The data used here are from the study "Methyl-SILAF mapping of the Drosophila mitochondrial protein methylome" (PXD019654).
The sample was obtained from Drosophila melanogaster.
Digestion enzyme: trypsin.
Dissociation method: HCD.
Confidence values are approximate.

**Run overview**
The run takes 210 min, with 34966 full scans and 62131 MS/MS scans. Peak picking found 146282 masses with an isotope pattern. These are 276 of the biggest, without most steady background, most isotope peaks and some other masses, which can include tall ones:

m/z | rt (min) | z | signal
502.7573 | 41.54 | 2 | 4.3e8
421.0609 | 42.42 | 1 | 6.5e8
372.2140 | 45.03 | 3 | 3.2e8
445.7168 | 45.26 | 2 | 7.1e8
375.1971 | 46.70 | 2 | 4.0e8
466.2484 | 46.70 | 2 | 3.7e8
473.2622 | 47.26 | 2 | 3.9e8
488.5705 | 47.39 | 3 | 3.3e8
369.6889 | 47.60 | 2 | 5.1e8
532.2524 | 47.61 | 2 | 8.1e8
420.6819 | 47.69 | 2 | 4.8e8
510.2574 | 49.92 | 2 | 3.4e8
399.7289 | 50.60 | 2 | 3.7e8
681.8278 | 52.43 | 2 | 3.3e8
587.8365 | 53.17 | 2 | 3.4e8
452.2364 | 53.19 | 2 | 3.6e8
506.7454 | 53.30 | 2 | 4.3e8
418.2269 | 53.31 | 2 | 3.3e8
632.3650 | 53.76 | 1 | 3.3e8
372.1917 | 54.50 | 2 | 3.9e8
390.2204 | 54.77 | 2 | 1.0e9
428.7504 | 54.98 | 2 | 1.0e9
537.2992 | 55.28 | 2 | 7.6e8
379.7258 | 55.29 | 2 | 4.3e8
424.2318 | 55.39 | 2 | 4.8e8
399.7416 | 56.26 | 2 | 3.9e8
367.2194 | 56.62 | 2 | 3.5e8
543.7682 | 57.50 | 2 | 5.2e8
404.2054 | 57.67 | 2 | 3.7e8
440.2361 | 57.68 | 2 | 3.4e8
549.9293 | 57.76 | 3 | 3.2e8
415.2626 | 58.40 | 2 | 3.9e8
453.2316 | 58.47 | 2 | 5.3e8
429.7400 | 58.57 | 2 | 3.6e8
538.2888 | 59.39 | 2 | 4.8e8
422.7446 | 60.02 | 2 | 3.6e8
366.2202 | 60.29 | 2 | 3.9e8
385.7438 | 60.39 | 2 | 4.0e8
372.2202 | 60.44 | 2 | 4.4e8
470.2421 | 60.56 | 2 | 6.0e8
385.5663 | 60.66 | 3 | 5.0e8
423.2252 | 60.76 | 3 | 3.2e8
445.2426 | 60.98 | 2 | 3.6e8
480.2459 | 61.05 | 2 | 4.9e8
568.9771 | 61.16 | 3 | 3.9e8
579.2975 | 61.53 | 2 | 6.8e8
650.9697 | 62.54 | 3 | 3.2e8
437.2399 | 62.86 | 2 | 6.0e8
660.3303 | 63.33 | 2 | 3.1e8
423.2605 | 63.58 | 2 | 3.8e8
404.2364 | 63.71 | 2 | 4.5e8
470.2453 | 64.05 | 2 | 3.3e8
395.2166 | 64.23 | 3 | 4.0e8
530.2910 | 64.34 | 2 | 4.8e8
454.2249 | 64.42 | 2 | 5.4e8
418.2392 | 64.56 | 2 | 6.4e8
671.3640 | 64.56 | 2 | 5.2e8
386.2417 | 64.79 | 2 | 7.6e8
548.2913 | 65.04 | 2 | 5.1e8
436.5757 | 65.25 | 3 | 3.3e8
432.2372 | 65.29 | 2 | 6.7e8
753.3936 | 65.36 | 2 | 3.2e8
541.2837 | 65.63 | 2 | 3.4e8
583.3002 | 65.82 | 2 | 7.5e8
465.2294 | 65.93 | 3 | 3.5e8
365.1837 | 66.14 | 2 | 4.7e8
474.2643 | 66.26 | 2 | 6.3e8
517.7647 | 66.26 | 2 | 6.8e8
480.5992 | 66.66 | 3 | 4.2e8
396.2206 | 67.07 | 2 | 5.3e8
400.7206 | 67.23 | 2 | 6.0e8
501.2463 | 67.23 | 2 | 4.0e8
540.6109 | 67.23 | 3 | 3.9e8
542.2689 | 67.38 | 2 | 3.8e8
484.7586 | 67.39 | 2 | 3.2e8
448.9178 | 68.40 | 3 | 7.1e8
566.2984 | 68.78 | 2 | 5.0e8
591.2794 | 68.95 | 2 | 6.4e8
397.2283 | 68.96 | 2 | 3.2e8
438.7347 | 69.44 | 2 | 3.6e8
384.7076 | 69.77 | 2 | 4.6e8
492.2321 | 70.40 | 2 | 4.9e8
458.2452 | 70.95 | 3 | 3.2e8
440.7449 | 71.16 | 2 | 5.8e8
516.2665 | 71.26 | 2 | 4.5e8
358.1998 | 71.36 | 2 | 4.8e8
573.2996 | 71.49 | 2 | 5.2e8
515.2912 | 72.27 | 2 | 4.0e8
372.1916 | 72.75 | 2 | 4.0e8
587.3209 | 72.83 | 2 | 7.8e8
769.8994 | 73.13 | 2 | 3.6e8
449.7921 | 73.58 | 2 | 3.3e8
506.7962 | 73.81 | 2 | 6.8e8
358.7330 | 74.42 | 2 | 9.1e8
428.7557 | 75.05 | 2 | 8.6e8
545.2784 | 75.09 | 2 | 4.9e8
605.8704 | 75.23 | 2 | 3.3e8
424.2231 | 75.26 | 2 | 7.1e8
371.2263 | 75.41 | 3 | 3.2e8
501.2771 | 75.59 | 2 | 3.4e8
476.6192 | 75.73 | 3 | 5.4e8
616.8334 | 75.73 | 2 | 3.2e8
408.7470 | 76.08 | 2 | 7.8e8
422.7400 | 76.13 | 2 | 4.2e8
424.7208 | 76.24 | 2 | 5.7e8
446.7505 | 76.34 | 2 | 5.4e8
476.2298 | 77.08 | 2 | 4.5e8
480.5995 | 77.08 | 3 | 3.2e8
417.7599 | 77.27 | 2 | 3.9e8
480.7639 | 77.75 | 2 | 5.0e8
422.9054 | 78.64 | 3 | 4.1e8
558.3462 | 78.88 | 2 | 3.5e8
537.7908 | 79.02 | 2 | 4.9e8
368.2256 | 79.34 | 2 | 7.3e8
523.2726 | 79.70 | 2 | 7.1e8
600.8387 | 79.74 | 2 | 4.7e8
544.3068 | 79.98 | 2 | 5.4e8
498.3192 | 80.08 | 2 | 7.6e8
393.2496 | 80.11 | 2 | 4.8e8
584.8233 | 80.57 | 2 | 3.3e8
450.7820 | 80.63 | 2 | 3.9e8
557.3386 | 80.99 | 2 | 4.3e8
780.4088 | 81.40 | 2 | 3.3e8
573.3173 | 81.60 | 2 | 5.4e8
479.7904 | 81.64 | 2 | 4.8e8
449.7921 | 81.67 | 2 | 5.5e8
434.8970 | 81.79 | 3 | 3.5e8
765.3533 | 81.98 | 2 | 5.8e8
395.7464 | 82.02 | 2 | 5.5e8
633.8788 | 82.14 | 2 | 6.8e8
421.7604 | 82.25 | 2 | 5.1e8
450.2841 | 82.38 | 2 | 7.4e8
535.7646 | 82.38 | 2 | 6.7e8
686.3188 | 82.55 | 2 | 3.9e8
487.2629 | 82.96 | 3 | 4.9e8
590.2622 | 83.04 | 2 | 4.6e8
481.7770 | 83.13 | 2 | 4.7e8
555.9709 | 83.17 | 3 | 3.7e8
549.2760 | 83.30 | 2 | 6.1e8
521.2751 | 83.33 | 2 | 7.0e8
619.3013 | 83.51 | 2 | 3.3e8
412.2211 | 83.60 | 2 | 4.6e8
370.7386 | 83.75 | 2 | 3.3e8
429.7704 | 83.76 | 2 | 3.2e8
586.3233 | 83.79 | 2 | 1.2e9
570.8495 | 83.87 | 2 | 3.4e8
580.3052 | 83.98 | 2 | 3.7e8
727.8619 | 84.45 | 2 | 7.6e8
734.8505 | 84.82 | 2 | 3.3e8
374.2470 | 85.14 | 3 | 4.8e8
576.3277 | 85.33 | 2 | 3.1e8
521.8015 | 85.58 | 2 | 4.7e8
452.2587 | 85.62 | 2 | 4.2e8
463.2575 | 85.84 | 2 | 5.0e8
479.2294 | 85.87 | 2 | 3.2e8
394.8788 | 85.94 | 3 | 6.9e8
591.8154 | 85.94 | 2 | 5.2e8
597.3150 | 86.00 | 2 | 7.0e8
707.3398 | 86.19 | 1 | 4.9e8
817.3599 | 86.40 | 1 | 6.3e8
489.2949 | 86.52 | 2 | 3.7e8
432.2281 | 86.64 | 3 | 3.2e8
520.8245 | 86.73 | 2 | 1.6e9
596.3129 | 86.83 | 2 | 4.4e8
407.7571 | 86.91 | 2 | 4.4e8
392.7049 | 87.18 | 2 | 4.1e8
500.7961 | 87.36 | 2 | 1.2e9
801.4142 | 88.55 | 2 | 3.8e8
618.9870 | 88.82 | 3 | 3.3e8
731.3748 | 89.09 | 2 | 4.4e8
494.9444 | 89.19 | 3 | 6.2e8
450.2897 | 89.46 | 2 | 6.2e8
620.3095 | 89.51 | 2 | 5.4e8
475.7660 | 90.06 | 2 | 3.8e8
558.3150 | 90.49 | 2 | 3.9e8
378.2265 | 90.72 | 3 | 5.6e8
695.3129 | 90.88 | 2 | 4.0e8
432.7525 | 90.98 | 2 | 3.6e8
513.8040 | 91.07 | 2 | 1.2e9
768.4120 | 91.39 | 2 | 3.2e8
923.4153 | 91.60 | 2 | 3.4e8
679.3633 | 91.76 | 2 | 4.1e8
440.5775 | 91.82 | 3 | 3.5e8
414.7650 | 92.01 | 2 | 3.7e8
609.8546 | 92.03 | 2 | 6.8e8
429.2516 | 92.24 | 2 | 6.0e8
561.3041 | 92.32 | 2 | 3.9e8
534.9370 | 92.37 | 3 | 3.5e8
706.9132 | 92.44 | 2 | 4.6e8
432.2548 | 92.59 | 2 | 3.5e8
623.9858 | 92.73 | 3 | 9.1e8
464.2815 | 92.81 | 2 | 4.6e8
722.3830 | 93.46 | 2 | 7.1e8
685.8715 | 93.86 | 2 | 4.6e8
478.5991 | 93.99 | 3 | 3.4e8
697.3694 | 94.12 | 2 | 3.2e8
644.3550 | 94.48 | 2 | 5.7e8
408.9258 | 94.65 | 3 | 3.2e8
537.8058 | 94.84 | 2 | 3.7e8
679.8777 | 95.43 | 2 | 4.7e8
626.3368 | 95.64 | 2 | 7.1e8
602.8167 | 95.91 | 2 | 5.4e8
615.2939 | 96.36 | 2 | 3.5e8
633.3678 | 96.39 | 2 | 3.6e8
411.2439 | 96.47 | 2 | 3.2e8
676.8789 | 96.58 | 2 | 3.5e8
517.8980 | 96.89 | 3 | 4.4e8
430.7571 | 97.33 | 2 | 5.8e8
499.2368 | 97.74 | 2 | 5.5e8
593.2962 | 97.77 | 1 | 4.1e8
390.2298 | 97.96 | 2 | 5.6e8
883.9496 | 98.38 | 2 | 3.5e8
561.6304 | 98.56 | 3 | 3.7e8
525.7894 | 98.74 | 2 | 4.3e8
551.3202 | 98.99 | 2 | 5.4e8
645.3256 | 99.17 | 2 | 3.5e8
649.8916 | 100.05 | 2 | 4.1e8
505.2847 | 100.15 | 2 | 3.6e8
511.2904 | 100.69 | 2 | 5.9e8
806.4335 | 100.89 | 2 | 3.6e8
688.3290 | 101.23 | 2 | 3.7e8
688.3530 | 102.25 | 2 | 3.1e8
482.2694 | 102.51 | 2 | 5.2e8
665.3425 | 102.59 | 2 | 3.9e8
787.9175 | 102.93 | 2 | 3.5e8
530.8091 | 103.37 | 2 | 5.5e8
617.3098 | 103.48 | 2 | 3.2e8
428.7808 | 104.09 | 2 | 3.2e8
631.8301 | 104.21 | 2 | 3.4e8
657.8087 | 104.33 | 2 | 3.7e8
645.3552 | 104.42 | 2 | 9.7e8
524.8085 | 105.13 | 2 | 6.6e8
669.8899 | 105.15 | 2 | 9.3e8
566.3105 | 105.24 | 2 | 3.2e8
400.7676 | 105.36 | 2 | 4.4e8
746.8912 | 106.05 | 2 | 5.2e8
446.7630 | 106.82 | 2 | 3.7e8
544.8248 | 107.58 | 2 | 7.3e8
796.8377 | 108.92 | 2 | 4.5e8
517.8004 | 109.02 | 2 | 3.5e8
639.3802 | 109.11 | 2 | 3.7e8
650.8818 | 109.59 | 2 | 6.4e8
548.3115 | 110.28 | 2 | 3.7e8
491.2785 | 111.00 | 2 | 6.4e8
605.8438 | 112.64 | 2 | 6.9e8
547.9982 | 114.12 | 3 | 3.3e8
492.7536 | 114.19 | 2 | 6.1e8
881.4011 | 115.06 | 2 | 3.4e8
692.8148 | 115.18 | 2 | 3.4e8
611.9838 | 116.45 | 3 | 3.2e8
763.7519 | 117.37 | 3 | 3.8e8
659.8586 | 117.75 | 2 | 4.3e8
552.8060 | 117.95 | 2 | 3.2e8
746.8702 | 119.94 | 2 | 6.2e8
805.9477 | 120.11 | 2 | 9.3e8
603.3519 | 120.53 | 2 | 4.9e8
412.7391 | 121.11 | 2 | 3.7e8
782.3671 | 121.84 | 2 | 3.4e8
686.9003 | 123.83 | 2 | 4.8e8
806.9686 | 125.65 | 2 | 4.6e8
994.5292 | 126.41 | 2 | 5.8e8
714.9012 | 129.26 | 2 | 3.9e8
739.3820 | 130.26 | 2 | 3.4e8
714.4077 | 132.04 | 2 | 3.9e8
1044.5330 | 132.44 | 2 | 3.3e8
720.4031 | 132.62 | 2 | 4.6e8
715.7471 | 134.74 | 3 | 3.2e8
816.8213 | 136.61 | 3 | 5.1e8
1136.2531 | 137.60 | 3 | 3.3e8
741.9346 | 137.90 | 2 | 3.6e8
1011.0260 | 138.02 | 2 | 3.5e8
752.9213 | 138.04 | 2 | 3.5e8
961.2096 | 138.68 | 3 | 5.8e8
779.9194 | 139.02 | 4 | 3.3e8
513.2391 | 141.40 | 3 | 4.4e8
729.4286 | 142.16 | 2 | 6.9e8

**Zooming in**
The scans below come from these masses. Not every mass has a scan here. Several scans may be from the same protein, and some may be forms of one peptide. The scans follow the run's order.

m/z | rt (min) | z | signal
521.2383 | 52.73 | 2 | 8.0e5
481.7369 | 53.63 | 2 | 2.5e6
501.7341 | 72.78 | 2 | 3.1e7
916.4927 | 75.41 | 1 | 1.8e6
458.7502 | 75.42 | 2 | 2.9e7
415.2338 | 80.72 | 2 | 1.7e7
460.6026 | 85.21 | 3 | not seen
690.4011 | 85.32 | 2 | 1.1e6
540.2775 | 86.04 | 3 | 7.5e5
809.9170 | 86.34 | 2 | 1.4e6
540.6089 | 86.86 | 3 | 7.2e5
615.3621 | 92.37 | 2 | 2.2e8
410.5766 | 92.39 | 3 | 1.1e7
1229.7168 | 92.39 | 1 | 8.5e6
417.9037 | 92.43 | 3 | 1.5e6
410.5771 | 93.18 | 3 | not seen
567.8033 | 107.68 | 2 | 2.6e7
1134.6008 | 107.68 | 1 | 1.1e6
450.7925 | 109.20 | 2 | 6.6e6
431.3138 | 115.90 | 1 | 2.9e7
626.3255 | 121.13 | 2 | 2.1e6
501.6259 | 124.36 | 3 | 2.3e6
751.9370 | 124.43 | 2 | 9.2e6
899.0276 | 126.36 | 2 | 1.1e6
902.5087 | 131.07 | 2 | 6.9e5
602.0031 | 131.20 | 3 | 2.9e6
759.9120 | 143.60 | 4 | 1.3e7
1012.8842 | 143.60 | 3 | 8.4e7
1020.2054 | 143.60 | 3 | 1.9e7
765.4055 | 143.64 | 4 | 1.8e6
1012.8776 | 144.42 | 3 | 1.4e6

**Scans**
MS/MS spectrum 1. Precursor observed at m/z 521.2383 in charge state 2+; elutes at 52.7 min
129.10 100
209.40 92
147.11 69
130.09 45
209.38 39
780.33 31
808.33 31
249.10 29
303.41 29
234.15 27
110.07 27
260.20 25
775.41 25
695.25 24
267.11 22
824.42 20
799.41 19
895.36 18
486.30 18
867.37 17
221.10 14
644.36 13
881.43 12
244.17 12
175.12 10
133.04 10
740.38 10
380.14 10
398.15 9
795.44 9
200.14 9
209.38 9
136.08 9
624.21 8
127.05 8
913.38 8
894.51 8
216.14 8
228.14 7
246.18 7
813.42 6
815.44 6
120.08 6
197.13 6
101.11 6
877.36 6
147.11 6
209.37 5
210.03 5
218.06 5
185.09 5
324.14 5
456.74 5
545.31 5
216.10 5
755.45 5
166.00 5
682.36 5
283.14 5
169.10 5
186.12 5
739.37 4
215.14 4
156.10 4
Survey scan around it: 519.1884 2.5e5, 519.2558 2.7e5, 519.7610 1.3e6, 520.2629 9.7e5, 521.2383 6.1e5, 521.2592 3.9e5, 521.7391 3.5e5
First choice: C[Carbamidomethyl]GPASEALSK + a sodium ion in place of a proton (+21.982 Da) (site open)
Confidence: 0.90
Marked peaks: 101.11 imm. K | 129.10 y1-H2O | 130.09 y1-NH3 | 133.04 a1 | 147.11 y1 | 216.14 y2-H2O | 218.06 b2 | 234.15 y2 | 624.21 b6 | 695.25 b7 | 780.33 a8 | 808.33 b8 | 824.42 y8 | 867.37 a9 | 877.36 b9-H2O | 881.43 y9 | 895.36 b9

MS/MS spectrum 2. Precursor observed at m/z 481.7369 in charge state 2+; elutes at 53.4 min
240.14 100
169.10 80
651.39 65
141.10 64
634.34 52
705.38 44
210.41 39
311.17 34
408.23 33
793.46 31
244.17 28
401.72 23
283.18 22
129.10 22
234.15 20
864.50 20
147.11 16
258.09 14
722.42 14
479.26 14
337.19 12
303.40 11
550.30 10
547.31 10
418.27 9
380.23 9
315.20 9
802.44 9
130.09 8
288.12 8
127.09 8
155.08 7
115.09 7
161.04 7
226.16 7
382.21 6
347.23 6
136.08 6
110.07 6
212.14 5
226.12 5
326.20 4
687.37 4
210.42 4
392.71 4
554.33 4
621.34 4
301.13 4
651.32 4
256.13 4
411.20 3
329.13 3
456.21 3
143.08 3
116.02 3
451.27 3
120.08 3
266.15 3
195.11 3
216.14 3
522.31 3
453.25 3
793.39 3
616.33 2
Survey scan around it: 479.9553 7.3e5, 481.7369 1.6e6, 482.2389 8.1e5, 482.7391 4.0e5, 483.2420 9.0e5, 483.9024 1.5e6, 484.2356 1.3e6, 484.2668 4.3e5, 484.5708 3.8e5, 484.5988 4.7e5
Compared with scan 1, this peptide measures about 79.00 Da lighter. Shared peaks include that scan's y1 and y2. Moved by the same mass: that scan's y9 to 802.44 (y8 here).
First choice: CGPASEALSK
Confidence: 0.99
Marked peaks: 129.10 y1-H2O | 130.09 y1-NH3 | 147.11 y1 | 161.04 b2 | 216.14 y2-H2O | 226.12 internal GPA | 234.15 y2 | 256.13 internal PAS | 258.09 b3 | 288.12 internal ASE | 301.13 a4 | 329.13 b4 | 347.23 y3 | 392.71 y8-H2O 2+ | 401.72 y8 2+ | 418.27 y4 | 456.21 internal PASEA | 547.31 y5 | 616.33 y6-H2O | 634.34 y6 | 687.37 y7-H2O | 705.38 y7 | 802.44 y8

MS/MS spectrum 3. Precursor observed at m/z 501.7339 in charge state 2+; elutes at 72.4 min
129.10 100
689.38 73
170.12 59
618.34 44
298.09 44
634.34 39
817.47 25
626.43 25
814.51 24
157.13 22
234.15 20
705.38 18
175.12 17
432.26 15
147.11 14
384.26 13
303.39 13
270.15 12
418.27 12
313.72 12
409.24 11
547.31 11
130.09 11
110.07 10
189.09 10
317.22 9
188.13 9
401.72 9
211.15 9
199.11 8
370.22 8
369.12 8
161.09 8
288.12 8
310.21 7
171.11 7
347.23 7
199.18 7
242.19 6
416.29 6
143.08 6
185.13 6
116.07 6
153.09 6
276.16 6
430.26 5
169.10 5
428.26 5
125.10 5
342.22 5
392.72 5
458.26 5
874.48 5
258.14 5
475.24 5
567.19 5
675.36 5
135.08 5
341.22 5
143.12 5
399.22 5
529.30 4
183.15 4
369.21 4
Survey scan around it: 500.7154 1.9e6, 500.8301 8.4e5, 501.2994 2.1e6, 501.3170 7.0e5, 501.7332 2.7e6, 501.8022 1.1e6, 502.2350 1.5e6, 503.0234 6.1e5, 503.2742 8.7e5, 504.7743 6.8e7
Against scan 2, the neutral mass is about 39.99 Da heavier. The peaks in common include scan 2's y1, y2, y3, y4, y5, y6, y7 and y8 2+. Moved by the same mass: scan 2's b3 to 298.09, b4 to 369.12.
First choice: C[Pyro-carbamidomethyl]GPASEALSK
Confidence: 0.75
Marked peaks: 129.10 y1-H2O | 130.09 y1-NH3 | 147.11 y1 | 234.15 y2 | 288.12 internal ASE | 298.09 b3 | 347.23 y3 | 369.12 b4 | 392.72 y8-H2O 2+ | 401.72 y8 2+ | 418.27 y4 | 529.30 y5-H2O | 547.31 y5 | 567.19 b6-H2O | 634.34 y6 | 705.38 y7

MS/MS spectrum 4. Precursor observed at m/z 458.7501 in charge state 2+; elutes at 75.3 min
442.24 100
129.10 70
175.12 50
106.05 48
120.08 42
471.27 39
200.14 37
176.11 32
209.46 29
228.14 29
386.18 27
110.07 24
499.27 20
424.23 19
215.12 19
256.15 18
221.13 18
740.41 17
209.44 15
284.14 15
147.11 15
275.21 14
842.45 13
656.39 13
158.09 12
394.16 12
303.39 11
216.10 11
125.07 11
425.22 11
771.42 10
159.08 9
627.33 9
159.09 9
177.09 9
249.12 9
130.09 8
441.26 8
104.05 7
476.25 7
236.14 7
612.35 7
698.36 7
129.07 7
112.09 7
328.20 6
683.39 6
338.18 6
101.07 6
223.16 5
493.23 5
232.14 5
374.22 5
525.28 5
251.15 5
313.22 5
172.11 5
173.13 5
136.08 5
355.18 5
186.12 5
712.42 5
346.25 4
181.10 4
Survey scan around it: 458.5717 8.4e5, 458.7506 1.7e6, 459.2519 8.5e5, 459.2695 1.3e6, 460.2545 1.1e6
First choice: FTHILAGAS
Confidence: 0.99
Marked peaks: 106.05 y1 | 110.07 imm. H | 120.08 imm. F | 159.08 y2-H2O | 177.09 y2 | 216.10 y3-H2O | 221.13 a2 | 249.12 b2 | 386.18 b3 | 471.27 a4 | 499.27 b4 | 612.35 b5 | 683.39 b6 | 712.42 a7 | 740.41 b7

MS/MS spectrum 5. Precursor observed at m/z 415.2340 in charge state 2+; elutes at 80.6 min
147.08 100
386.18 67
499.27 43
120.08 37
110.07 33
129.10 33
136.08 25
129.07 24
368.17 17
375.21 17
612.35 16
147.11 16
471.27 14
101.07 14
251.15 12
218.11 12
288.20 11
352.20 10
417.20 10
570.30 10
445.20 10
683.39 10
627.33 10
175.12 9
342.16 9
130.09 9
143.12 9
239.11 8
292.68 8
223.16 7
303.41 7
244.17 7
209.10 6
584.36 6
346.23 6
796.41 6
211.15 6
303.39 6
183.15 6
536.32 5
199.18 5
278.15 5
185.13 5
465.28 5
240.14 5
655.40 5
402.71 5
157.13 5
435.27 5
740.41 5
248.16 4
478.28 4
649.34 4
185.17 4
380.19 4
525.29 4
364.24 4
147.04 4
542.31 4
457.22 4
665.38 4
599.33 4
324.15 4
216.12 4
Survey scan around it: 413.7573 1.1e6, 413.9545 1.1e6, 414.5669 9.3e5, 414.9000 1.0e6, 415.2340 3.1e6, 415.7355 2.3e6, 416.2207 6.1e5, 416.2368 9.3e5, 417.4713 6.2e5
Against scan 4, the neutral mass is about 87.03 Da lighter. The peaks in common include that scan's b3, b4, b5, b6 and b7.
First choice: FTHILAGA
Confidence: 0.95
Marked peaks: 110.07 imm. H | 120.08 imm. F | 129.07 y2-H2O | 147.08 y2 | 157.13 internal LA-CO | 185.13 internal LA | 218.11 y3 | 223.16 internal HI-CO | 239.11 internal TH | 251.15 internal HI | 352.20 internal THI | 364.24 internal HIL | 368.17 b3-H2O | 386.18 b3 | 435.27 internal HILA | 465.28 internal THIL | 471.27 a4 | 499.27 b4 | 584.36 a5 | 612.35 b5 | 655.40 a6 | 665.38 b6-H2O | 683.39 b6 | 740.41 b7

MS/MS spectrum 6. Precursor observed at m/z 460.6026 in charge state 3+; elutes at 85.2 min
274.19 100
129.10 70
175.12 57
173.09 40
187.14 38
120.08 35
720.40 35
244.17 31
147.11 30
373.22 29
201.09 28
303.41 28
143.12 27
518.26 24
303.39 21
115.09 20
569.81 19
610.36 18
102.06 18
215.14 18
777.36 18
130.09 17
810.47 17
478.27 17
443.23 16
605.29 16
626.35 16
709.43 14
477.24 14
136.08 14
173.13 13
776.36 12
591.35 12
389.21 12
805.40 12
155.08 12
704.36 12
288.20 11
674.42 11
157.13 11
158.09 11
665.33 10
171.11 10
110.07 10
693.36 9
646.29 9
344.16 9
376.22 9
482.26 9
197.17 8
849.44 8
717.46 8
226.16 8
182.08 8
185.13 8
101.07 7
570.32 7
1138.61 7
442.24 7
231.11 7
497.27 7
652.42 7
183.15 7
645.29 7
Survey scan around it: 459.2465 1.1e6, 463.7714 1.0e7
First choice: no peptide assigned

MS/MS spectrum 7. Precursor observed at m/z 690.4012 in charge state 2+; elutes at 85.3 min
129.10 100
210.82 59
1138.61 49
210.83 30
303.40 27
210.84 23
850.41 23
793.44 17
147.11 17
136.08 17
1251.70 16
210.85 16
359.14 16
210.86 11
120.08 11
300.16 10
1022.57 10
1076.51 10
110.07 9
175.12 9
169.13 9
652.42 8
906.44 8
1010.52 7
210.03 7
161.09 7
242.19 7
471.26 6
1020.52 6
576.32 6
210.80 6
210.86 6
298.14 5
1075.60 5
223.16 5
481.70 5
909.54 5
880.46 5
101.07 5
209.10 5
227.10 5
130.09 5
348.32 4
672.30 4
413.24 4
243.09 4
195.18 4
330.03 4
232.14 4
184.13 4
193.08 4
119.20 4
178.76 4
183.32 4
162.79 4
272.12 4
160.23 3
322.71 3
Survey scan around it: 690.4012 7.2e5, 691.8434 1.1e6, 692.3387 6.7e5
First choice: unassigned

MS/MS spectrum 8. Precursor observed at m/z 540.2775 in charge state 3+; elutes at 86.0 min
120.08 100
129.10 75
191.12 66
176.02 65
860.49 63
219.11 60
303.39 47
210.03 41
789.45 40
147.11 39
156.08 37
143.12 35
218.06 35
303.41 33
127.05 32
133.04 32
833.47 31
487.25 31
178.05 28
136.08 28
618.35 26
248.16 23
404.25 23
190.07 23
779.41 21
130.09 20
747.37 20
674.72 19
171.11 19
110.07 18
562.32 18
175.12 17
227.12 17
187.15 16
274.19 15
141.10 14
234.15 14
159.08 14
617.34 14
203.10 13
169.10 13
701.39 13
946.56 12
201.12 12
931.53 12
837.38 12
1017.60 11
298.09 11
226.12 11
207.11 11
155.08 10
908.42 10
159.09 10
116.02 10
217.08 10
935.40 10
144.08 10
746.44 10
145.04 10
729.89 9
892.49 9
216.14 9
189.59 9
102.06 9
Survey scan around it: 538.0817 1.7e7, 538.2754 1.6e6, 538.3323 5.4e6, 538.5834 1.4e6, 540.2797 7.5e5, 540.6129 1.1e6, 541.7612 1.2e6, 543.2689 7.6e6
First choice: C[Carbamidomethyl]GPASEALSKVDGVTK
Confidence: 0.99
Marked peaks: 102.06 imm. E | 129.10 y1-H2O | 130.09 y1-NH3 | 133.04 a1 | 147.11 y1 | 190.07 a2 | 218.06 b2 | 226.12 internal GPA | 248.16 y2 | 404.25 y4 | 617.34 y12 2+ | 618.35 y6 | 701.39 y14 2+ | 729.89 y15 2+ | 746.44 y7 | 833.47 y8 | 946.56 y9 | 1017.60 y10

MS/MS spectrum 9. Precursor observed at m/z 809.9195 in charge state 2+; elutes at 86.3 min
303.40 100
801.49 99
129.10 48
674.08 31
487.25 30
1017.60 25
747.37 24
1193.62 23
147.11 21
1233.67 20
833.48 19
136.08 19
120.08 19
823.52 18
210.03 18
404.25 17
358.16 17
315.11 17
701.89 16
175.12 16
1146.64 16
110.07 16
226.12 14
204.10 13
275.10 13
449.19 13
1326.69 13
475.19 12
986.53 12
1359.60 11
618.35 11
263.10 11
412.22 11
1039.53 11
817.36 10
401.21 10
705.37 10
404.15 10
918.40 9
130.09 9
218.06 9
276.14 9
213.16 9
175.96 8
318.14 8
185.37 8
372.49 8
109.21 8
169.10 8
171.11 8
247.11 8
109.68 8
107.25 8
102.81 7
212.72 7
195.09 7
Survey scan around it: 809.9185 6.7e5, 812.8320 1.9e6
The same neutral mass as scan 8, at another charge and at about the same time. The peaks in common include scan 8's b2, y1, y4, y6, y8 and y10.
First choice: C[Carbamidomethyl]GPASEALSKVDGVTK
Confidence: 0.90
Marked peaks: 129.10 y1-H2O | 130.09 y1-NH3 | 147.11 y1 | 218.06 b2 | 315.11 b3 | 404.25 y4 | 618.35 y6 | 833.48 y8 | 1017.60 y10 | 1146.64 y11 | 1233.67 y12

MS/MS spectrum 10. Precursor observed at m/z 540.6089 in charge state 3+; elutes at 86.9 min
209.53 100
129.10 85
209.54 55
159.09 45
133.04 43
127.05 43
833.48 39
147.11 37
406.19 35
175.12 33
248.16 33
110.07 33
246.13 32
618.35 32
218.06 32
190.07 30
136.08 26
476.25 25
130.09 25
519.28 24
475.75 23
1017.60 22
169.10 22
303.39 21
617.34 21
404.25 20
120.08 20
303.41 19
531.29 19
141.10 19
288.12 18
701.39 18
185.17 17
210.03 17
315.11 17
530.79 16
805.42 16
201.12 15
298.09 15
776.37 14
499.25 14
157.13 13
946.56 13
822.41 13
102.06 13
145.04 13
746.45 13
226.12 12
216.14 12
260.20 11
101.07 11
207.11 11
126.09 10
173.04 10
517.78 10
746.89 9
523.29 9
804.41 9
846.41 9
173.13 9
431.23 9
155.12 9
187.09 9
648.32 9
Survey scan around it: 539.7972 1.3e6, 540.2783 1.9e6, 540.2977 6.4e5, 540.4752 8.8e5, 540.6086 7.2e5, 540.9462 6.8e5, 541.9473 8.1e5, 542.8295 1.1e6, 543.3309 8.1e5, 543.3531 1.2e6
First choice: C[Carbamidomethyl]GPASEALSKVDGVTK at M+1
Confidence: 0.90
Marked peaks: 102.06 imm. E | 129.10 y1-H2O | 130.09 y1-NH3 | 133.04 a1 | 147.11 y1 | 190.07 a2 | 218.06 b2 | 226.12 internal GPA | 248.16 y2 | 288.12 internal ASE | 315.11 b3 | 404.25 y4 | 519.28 y5 | 617.34 y12 2+ | 618.35 y6 | 701.39 y14 2+ | 746.45 y7 | 833.48 y8 | 946.56 y9 | 1017.60 y10

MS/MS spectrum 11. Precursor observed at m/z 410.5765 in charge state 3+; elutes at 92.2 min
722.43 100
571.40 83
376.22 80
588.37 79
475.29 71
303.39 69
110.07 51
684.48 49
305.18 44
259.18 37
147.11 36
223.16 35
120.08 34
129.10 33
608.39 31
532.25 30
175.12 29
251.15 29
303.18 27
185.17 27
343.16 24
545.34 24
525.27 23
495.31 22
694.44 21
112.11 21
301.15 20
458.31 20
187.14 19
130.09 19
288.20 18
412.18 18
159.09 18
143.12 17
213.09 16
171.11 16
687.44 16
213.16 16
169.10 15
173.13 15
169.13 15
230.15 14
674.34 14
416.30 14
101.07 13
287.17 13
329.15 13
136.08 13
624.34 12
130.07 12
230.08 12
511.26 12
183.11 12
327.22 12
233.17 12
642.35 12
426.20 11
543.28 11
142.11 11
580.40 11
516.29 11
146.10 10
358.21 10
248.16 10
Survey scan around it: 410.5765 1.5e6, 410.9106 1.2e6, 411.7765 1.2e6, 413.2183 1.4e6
First choice: IGGDVTVLVAGTK
Confidence: 0.99
Marked peaks: 129.10 y1-H2O | 130.09 y1-NH3 | 143.12 a2 | 147.11 y1 | 171.11 b2 | 230.08 internal GGD | 230.15 y2-H2O | 248.16 y2 | 287.17 y3-H2O | 305.18 y3 | 329.15 internal GGDV | 343.16 b4 | 358.21 y4-H2O | 376.22 y4 | 475.29 y5 | 525.27 b6-H2O | 543.28 b6 | 588.37 y6 | 624.34 b7-H2O | 642.35 b7 | 687.44 y7

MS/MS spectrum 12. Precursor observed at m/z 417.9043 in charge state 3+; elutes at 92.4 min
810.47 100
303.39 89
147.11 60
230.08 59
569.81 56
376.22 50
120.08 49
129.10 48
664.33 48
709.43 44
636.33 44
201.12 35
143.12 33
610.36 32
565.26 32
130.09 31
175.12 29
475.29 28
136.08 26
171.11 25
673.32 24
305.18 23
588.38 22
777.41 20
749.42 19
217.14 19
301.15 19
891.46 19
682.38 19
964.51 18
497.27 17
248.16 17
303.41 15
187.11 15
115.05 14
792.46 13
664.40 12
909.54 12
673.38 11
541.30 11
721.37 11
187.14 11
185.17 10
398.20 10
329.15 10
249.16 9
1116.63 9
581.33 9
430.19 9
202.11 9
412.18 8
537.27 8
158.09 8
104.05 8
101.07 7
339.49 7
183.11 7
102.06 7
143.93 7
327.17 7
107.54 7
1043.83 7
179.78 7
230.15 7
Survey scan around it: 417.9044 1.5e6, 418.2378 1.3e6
First choice: no peptide assigned

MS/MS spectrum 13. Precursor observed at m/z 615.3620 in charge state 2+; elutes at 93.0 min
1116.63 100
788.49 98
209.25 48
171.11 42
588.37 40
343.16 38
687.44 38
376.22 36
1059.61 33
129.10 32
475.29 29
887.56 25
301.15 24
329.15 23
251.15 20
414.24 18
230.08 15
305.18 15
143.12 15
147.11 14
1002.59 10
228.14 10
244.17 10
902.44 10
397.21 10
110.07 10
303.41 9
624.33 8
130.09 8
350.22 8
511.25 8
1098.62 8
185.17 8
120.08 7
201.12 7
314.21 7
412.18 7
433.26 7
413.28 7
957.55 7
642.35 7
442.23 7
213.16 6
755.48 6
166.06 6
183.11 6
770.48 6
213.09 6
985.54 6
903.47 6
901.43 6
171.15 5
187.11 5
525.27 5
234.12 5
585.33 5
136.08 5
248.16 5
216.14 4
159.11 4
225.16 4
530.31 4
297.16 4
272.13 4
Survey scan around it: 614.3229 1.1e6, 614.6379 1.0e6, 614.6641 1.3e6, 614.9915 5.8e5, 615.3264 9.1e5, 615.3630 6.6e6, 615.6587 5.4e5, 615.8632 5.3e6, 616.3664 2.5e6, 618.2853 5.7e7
Same neutral mass as scan 11, in a different charge state. Shared peaks include scan 11's b7, y1, y2, y3, y4, y5, y6 and y7.
First choice: IGGDVTVLVAGTK
Confidence: 0.99
Marked peaks: 129.10 y1-H2O | 130.09 y1-NH3 | 143.12 a2 | 147.11 y1 | 171.11 b2 | 183.11 internal VT-H2O | 185.17 internal VL-CO | 201.12 internal VT | 213.16 internal VL | 228.14 b3 | 230.08 internal GGD | 248.16 y2 | 272.13 internal GDV | 305.18 y3 | 314.21 internal TVL | 329.15 internal GGDV | 343.16 b4 | 376.22 y4 | 413.28 internal VTVL | 414.24 a5 | 442.23 b5 | 475.29 y5 | 525.27 b6-H2O | 530.31 y11 2+ | 588.37 y6 | 624.33 b7-H2O | 642.35 b7 | 687.44 y7 | 770.48 y8-H2O | 788.49 y8 | 887.56 y9 | 1002.59 y10 | 1059.61 y11 | 1098.62 y12-H2O | 1116.63 y12

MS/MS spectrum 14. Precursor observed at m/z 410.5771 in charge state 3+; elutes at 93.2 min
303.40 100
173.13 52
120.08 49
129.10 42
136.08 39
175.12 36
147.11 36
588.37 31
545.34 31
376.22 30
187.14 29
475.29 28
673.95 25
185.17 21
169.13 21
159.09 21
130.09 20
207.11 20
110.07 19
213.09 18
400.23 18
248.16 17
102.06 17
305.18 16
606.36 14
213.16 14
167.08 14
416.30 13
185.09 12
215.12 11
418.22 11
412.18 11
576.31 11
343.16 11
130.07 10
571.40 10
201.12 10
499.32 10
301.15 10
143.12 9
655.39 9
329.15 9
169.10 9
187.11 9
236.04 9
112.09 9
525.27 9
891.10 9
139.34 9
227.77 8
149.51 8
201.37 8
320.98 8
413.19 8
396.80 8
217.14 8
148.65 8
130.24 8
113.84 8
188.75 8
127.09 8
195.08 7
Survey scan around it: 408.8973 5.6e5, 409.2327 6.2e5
Same neutral mass as scan 13, at another charge and at about the same time. Shared peaks include that scan's b4, y1, y2, y3, y4, y5 and y6.
First choice: IGGDVTVLVAGTK
Confidence: 0.99
Marked peaks: 129.10 y1-H2O | 130.09 y1-NH3 | 143.12 a2 | 147.11 y1 | 248.16 y2 | 305.18 y3 | 343.16 b4 | 376.22 y4 | 475.29 y5 | 525.27 b6-H2O | 588.37 y6

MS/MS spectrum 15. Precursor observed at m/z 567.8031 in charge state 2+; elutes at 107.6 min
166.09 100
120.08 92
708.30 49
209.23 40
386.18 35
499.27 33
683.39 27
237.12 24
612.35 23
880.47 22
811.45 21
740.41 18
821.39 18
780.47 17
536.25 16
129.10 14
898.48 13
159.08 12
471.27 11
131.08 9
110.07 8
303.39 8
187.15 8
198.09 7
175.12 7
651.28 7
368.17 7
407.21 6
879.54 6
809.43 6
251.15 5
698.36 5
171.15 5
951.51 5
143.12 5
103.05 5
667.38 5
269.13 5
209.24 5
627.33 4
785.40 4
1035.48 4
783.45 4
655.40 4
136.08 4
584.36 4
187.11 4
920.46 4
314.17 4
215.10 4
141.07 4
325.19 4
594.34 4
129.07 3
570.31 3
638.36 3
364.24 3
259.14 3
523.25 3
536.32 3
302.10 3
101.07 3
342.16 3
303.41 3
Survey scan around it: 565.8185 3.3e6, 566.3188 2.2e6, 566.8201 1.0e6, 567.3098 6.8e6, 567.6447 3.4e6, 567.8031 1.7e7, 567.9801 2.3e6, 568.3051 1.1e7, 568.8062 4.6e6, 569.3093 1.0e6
Relative to scan 4, the neutral mass is about 218.11 Da heavier. The peaks in common include that scan's b3, b4, b5, b6 and b7.
First choice: FTHILAGASAF
Confidence: 0.99
Marked peaks: 101.07 internal AG-CO | 110.07 imm. H | 120.08 imm. F | 129.07 internal AG | 131.08 internal AS-CO | 141.07 internal AS-H2O | 159.08 internal AS | 166.09 y1 | 237.12 y2 | 251.15 internal HI | 364.24 internal HIL | 368.17 b3-H2O | 386.18 b3 | 471.27 a4 | 499.27 b4 | 523.25 y6 | 584.36 a5 | 594.34 b5-H2O | 612.35 b5 | 655.40 a6 | 683.39 b6 | 740.41 b7 | 783.45 a8 | 811.45 b8 | 880.47 b9-H2O | 898.48 b9 | 951.51 b10-H2O

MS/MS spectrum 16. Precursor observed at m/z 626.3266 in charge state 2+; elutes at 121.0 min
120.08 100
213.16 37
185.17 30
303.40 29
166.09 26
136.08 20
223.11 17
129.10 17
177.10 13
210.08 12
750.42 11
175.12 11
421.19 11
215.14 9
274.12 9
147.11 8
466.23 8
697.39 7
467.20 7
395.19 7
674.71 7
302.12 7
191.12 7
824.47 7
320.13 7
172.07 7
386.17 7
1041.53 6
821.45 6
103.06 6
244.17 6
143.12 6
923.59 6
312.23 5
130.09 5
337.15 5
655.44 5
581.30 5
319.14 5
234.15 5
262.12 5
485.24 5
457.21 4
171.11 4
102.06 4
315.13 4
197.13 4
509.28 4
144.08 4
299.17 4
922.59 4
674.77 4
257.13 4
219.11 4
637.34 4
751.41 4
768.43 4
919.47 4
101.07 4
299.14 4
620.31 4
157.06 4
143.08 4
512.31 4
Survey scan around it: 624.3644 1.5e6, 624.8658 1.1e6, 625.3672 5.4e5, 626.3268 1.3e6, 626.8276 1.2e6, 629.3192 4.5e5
First choice: VLVAENAAFNGF
Confidence: 0.99
Marked peaks: 102.06 imm. E | 120.08 imm. F | 143.08 internal AA | 143.12 internal VA-CO | 166.09 y1 | 171.11 internal VA | 172.07 internal NG | 185.17 a2 | 191.12 internal AF-CO | 213.16 b2 | 219.11 internal AF | 223.11 y2 | 257.13 internal NAA | 262.12 internal FN | 312.23 b3 | 315.13 internal AEN | 319.14 y3-H2O | 320.13 y3-NH3 | 337.15 y3 | 386.17 internal AENA | 467.20 y4-NH3 | 512.31 b5 | 697.39 b7 | 750.42 b8-H2O | 768.43 b8

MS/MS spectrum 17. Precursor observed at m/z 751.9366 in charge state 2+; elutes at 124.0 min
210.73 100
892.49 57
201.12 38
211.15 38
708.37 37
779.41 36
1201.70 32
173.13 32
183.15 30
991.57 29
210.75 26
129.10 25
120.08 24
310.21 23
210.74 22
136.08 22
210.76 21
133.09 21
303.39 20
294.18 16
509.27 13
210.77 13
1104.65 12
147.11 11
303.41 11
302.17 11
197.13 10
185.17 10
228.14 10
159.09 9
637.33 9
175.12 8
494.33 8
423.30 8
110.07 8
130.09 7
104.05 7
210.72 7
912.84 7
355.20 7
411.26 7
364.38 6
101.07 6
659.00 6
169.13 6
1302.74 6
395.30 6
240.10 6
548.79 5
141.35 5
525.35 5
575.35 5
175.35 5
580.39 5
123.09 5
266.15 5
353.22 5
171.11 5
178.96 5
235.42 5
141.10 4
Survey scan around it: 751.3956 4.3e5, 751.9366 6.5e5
First choice: SLTPLVLAAQSQFK
Confidence: 0.99
Marked peaks: 101.07 imm. Q | 120.08 imm. F | 129.10 y1-H2O | 130.09 y1-NH3 | 147.11 y1 | 173.13 a2 | 201.12 b2 | 294.18 y2 | 302.17 b3 | 310.21 internal PLV | 411.26 internal TPLV | 423.30 internal PLVL | 494.33 internal PLVLA | 509.27 y4 | 637.33 y5 | 708.37 y6 | 779.41 y7 | 892.49 y8 | 991.57 y9 | 1104.65 y10 | 1201.70 y11 | 1302.74 y12

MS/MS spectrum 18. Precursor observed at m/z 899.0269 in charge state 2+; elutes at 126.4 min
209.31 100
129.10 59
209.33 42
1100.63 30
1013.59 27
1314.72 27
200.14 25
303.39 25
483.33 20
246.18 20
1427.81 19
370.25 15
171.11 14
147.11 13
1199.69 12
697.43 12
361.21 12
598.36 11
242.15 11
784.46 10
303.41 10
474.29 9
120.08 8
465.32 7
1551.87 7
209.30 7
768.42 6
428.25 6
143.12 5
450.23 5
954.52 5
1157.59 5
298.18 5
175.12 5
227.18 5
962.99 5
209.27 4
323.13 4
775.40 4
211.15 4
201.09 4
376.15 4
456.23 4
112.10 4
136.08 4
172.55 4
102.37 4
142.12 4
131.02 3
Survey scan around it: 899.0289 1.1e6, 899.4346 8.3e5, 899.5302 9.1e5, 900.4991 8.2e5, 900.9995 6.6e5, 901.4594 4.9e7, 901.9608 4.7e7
First choice: VAAKLDVSPISEIIDVK
Confidence: 0.99
Marked peaks: 129.10 y1-H2O | 143.12 a2 | 147.11 y1 | 171.11 b2 | 200.14 internal AK | 211.15 internal PI | 227.18 internal II | 242.15 b3 | 246.18 y2 | 298.18 internal SPI | 361.21 y3 | 370.25 b4 | 428.25 internal AKLD | 465.32 b5-H2O | 474.29 y4 | 483.33 b5 | 598.36 b6 | 697.43 b7 | 784.46 b8 | 1013.59 y9 | 1100.63 y10 | 1199.69 y11 | 1314.72 y12 | 1427.81 y13 | 1551.87 b15

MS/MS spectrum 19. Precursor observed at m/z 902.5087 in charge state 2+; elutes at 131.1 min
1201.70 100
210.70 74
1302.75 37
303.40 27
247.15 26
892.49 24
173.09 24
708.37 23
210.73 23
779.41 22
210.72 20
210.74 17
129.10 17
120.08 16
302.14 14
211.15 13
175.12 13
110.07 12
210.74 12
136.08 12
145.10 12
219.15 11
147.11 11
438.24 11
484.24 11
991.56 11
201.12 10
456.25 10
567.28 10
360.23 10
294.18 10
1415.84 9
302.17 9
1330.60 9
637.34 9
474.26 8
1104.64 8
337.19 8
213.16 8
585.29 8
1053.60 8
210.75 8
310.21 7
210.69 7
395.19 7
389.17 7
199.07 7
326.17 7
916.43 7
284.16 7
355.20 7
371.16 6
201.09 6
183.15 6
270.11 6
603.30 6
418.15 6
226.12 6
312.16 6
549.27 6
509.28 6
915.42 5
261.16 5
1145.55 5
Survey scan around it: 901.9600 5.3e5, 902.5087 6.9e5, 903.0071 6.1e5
Compared with scan 17, the neutral mass is about 301.14 Da heavier. The peaks in common include scan 17's y5, y6, y7, y8, y9, y10, y11 and y12.
First choice: TAESLTPLVLAAQSQFK
Confidence: 0.90
Marked peaks: 120.08 imm. F | 129.10 y1-H2O | 145.10 a2 | 147.11 y1 | 173.09 b2 | 183.15 internal PL-CO | 201.09 internal AE | 201.12 internal SL | 211.15 internal PL | 213.16 internal LV | 284.16 internal SLT-H2O | 294.18 y2 | 302.14 b3 | 302.17 internal SLT | 310.21 internal PLV | 371.16 b4-H2O | 389.17 b4 | 438.24 y8-NH3 2+ | 484.24 b5-H2O | 509.28 y4 | 585.29 b6-H2O | 603.30 b6 | 637.34 y5 | 708.37 y6 | 779.41 y7 | 892.49 y8 | 991.56 y9 | 1104.64 y10 | 1201.70 y11 | 1302.75 y12 | 1415.84 y13

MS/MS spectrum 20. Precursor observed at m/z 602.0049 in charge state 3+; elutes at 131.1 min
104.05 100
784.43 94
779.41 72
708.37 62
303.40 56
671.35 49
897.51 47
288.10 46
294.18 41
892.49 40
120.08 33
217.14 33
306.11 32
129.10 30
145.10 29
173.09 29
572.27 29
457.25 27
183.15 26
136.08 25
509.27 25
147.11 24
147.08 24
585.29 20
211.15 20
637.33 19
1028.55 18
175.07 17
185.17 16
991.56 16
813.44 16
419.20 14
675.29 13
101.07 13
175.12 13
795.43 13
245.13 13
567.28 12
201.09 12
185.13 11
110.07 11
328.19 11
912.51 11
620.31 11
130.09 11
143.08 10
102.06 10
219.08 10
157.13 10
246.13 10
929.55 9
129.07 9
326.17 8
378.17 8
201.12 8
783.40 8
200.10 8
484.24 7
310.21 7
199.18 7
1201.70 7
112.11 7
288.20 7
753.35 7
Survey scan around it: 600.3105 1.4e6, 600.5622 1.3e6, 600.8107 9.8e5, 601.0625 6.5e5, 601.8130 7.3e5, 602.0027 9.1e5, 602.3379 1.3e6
Same neutral mass as scan 19, at another charge and at about the same time. Shared peaks include scan 19's y2, y4, y5, y6, y7, y8, y9 and y11.
First choice: TAESLTPLVLAAQSQFK
Confidence: 0.99
Marked peaks: 101.07 imm. Q | 102.06 imm. E | 120.08 imm. F | 129.10 y1-H2O | 130.09 y1-NH3 | 145.10 a2 | 147.11 y1 | 173.09 b2 | 294.18 y2 | 310.21 internal PLV | 484.24 b5-H2O | 509.27 y4 | 585.29 b6-H2O | 620.31 y5-NH3 | 637.33 y5 | 708.37 y6 | 779.41 y7 | 795.43 b8-H2O | 813.44 b8 | 892.49 y8 | 912.51 b9 | 991.56 y9 | 1201.70 y11

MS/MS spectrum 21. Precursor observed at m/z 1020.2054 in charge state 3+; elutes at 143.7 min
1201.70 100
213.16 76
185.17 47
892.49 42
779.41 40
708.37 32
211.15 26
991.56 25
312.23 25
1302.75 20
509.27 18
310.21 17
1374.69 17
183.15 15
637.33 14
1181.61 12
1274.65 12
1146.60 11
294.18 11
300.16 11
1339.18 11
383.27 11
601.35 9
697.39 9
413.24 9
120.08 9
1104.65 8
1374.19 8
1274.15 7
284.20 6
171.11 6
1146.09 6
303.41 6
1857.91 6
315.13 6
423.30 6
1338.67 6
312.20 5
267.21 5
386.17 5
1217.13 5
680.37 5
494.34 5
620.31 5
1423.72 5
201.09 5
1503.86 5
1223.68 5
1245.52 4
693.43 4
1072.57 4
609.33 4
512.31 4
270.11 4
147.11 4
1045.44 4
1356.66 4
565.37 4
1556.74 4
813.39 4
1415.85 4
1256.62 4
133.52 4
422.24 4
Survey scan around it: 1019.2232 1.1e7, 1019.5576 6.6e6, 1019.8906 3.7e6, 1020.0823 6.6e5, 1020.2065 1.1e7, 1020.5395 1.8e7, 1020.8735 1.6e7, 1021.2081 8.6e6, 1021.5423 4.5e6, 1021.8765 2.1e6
Against scan 19, the neutral mass is about 1254.59 Da heavier. The peaks in common include that scan's y5, y6, y7, y8, y9, y10, y11 and y12. Moved by the same mass: that scan's b3 to 1556.74 (b15 here), b6 to 1857.91 (b18 here).
First choice: VLVAENAAFNGFTAESLTPLVLAAQSQFK and a sodium ion in place of a proton (+21.982 Da), position not fixed by the fragments
Confidence: 0.90
Marked peaks: 120.08 imm. F | 147.11 y1 | 171.11 internal VA | 183.15 internal PL-CO | 185.17 a2 | 201.09 internal AE | 211.15 internal PL | 213.16 b2 | 284.20 internal LVA | 294.18 y2 | 300.16 internal VAE | 310.21 internal PLV | 312.20 internal LTP | 312.23 b3 | 315.13 internal AEN | 383.27 b4 | 386.17 internal AENA | 413.24 internal LVAE | 422.24 y3 | 423.30 internal PLVL | 494.34 internal PLVLA | 509.27 y4 | 512.31 b5 | 565.37 internal PLVLAA | 601.35 y11 2+ | 609.33 b6-NH3 | 620.31 y5-NH3 | 637.33 y5 | 680.37 b7-NH3 | 697.39 b7 | 708.37 y6 | 779.41 y7 | 892.49 y8 | 991.56 y9 | 1104.65 y10 | 1146.09 y21 2+ | 1146.60 y21 2+ M+1 | 1181.61 y22 2+ | 1201.70 y11 | 1217.13 y23 2+ | 1274.15 y24 2+ | 1274.65 y24 2+ M+1 | 1302.75 y12 | 1338.67 y25 2+ | 1339.18 y25 2+ M+1 | 1374.19 y26 2+ | 1374.69 y26 2+ M+1 | 1423.72 y27 2+ | 1556.74 b15 | 1857.91 b18

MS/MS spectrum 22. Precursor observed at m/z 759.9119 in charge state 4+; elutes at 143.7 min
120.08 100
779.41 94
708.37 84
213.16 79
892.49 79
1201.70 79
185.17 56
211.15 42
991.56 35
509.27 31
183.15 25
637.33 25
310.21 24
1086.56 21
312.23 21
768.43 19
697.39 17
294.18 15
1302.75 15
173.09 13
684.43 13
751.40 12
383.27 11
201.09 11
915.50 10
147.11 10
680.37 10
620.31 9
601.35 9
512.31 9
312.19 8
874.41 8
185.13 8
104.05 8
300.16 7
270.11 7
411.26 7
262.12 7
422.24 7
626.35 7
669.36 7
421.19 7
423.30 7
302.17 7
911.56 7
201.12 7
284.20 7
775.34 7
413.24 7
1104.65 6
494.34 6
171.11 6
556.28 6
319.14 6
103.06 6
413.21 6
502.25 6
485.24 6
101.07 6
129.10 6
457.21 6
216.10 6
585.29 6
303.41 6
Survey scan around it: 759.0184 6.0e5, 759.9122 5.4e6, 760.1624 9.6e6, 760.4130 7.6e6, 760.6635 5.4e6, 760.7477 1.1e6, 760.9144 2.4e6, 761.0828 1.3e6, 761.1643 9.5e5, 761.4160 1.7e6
Against scan 21, this peptide measures about 21.98 Da lighter. Shared peaks include scan 21's y6, y7, y8, y9, y10, y11, y11 2+ and y12.
First choice: VLVAENAAFNGFTAESLTPLVLAAQSQFK
Confidence: 0.99
Marked peaks: 101.07 imm. Q | 120.08 imm. F | 129.10 y1-H2O | 147.11 y1 | 171.11 internal VA | 173.09 internal TA | 183.15 internal PL-CO | 185.13 internal LA | 185.17 a2 | 201.09 internal AE | 201.12 internal SL | 211.15 internal PL | 213.16 b2 | 216.10 internal QS | 262.12 internal FN | 284.20 internal LVA | 294.18 y2 | 300.16 internal VAE | 302.17 internal SLT | 310.21 internal PLV | 312.19 internal LTP | 312.23 b3 | 319.14 internal FNG | 383.27 b4 | 411.26 internal TPLV | 413.24 internal LVAE | 422.24 y3 | 423.30 internal PLVL | 494.34 internal PLVLA | 509.27 y4 | 512.31 b5 | 601.35 y11 2+ | 620.31 y5-NH3 | 626.35 b6 | 637.33 y5 | 680.37 b7-NH3 | 697.39 b7 | 708.37 y6 | 751.40 b8-NH3 | 768.43 b8 | 779.41 y7 | 892.49 y8 | 915.50 b9 | 991.56 y9 | 1086.56 b11 | 1104.65 y10 | 1201.70 y11 | 1302.75 y12

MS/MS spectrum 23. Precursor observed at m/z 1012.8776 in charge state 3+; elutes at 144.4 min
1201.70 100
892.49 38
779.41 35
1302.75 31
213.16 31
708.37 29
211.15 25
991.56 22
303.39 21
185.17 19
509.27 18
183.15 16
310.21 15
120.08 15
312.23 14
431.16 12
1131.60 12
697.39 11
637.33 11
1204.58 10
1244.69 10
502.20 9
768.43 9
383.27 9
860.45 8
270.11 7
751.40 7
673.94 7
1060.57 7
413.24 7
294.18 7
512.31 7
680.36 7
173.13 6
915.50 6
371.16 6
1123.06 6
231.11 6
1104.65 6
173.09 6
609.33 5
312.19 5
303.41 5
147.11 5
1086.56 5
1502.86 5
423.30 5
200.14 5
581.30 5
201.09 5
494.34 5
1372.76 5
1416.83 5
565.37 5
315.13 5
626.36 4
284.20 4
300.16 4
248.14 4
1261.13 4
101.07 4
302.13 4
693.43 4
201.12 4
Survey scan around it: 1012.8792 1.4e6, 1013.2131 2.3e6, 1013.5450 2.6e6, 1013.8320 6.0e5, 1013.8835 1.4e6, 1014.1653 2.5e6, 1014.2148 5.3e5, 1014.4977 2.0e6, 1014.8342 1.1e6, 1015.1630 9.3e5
Same neutral mass as scan 22, in a different charge state. Shared peaks include scan 22's y5, y6, y7, y8, y9, y10, y11 and y12.
First choice: VLVAENAAFNGFTAESLTPLVLAAQSQFK
Confidence: 0.99
Marked peaks: 101.07 imm. Q | 120.08 imm. F | 147.11 y1 | 173.09 internal TA | 173.13 internal SL-CO | 183.15 internal PL-CO | 185.17 a2 | 201.09 internal AE | 201.12 internal SL | 211.15 internal PL | 213.16 b2 | 284.20 internal LVA | 294.18 y2 | 300.16 internal VAE | 302.13 internal TAE | 310.21 internal PLV | 312.19 internal LTP | 312.23 b3 | 315.13 internal AEN | 383.27 b4 | 413.24 internal LVAE | 423.30 internal PLVL | 494.34 internal PLVLA | 509.27 y4 | 512.31 b5 | 565.37 internal PLVLAA | 609.33 b6-NH3 | 626.36 b6 | 637.33 y5 | 680.36 b7-NH3 | 697.39 b7 | 708.37 y6 | 751.40 b8-NH3 | 768.43 b8 | 779.41 y7 | 892.49 y8 | 915.50 b9 | 991.56 y9 | 1086.56 b11 | 1104.65 y10 | 1201.70 y11 | 1302.75 y12 | 1502.86 y14
Looks chimeric with: QFGDAIYNFQSMQHQIATVATEIEAAR (3+, m/z 1013.83): 860.45 y8 | 1060.57 y10 | 1131.60 y11 | 1244.69 y12 | 1372.76 y13

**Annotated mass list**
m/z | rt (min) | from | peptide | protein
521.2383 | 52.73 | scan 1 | C[Carbamidomethyl]GPASEALSK with a sodium ion in place of a proton (+21.982 Da) (unlocalised) | wal
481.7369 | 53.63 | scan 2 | CGPASEALSK | wal
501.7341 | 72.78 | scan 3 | C[Pyro-carbamidomethyl]GPASEALSK (uncertain) | wal, if the peptide is right
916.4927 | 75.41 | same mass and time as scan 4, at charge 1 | FTHILAGAS | wal
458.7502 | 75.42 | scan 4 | FTHILAGAS | wal
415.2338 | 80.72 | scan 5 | FTHILAGA | wal
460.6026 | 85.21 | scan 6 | no label | -
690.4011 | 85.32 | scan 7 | no label | -
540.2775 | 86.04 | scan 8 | C[Carbamidomethyl]GPASEALSKVDGVTK | wal
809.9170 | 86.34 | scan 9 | C[Carbamidomethyl]GPASEALSKVDGVTK | wal
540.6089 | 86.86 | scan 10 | C[Carbamidomethyl]GPASEALSKVDGVTK at M+1 | wal
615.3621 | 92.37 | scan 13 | IGGDVTVLVAGTK | wal
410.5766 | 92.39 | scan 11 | IGGDVTVLVAGTK | wal
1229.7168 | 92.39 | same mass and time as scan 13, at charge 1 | IGGDVTVLVAGTK | wal
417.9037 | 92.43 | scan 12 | no label | -
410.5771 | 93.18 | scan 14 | IGGDVTVLVAGTK | wal
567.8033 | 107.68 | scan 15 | FTHILAGASAF | wal
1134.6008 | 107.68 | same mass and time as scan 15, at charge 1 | FTHILAGASAF | wal
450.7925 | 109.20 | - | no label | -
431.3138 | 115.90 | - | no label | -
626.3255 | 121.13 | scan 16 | VLVAENAAFNGF | wal
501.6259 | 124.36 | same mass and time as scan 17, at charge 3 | SLTPLVLAAQSQFK | wal
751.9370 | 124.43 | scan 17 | SLTPLVLAAQSQFK | wal
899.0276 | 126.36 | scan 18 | VAAKLDVSPISEIIDVK | wal
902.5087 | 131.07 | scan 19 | TAESLTPLVLAAQSQFK | wal
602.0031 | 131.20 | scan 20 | TAESLTPLVLAAQSQFK | wal
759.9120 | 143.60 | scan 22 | VLVAENAAFNGFTAESLTPLVLAAQSQFK | wal
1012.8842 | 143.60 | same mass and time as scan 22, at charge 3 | VLVAENAAFNGFTAESLTPLVLAAQSQFK | wal
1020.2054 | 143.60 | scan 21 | VLVAENAAFNGFTAESLTPLVLAAQSQFK with a sodium ion in place of a proton (+21.982 Da); the site is not settled | wal
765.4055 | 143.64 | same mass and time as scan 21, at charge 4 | VLVAENAAFNGFTAESLTPLVLAAQSQFK and a sodium ion in place of a proton (+21.982 Da), position not fixed by the fragments | wal
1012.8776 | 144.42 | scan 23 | VLVAENAAFNGFTAESLTPLVLAAQSQFK | wal

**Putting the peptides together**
- Scans 1, 2, 4, 5, 8, 9, 10, 11, 13, 14, 15, 16, 17, 18, 19, 20, 21, 22 and 23: 11 peptides of LD07532p (wal, Q7KLW5). These scans cover residues 56-124 and 132-148 of its 340 residues. Scan 3 may belong here too.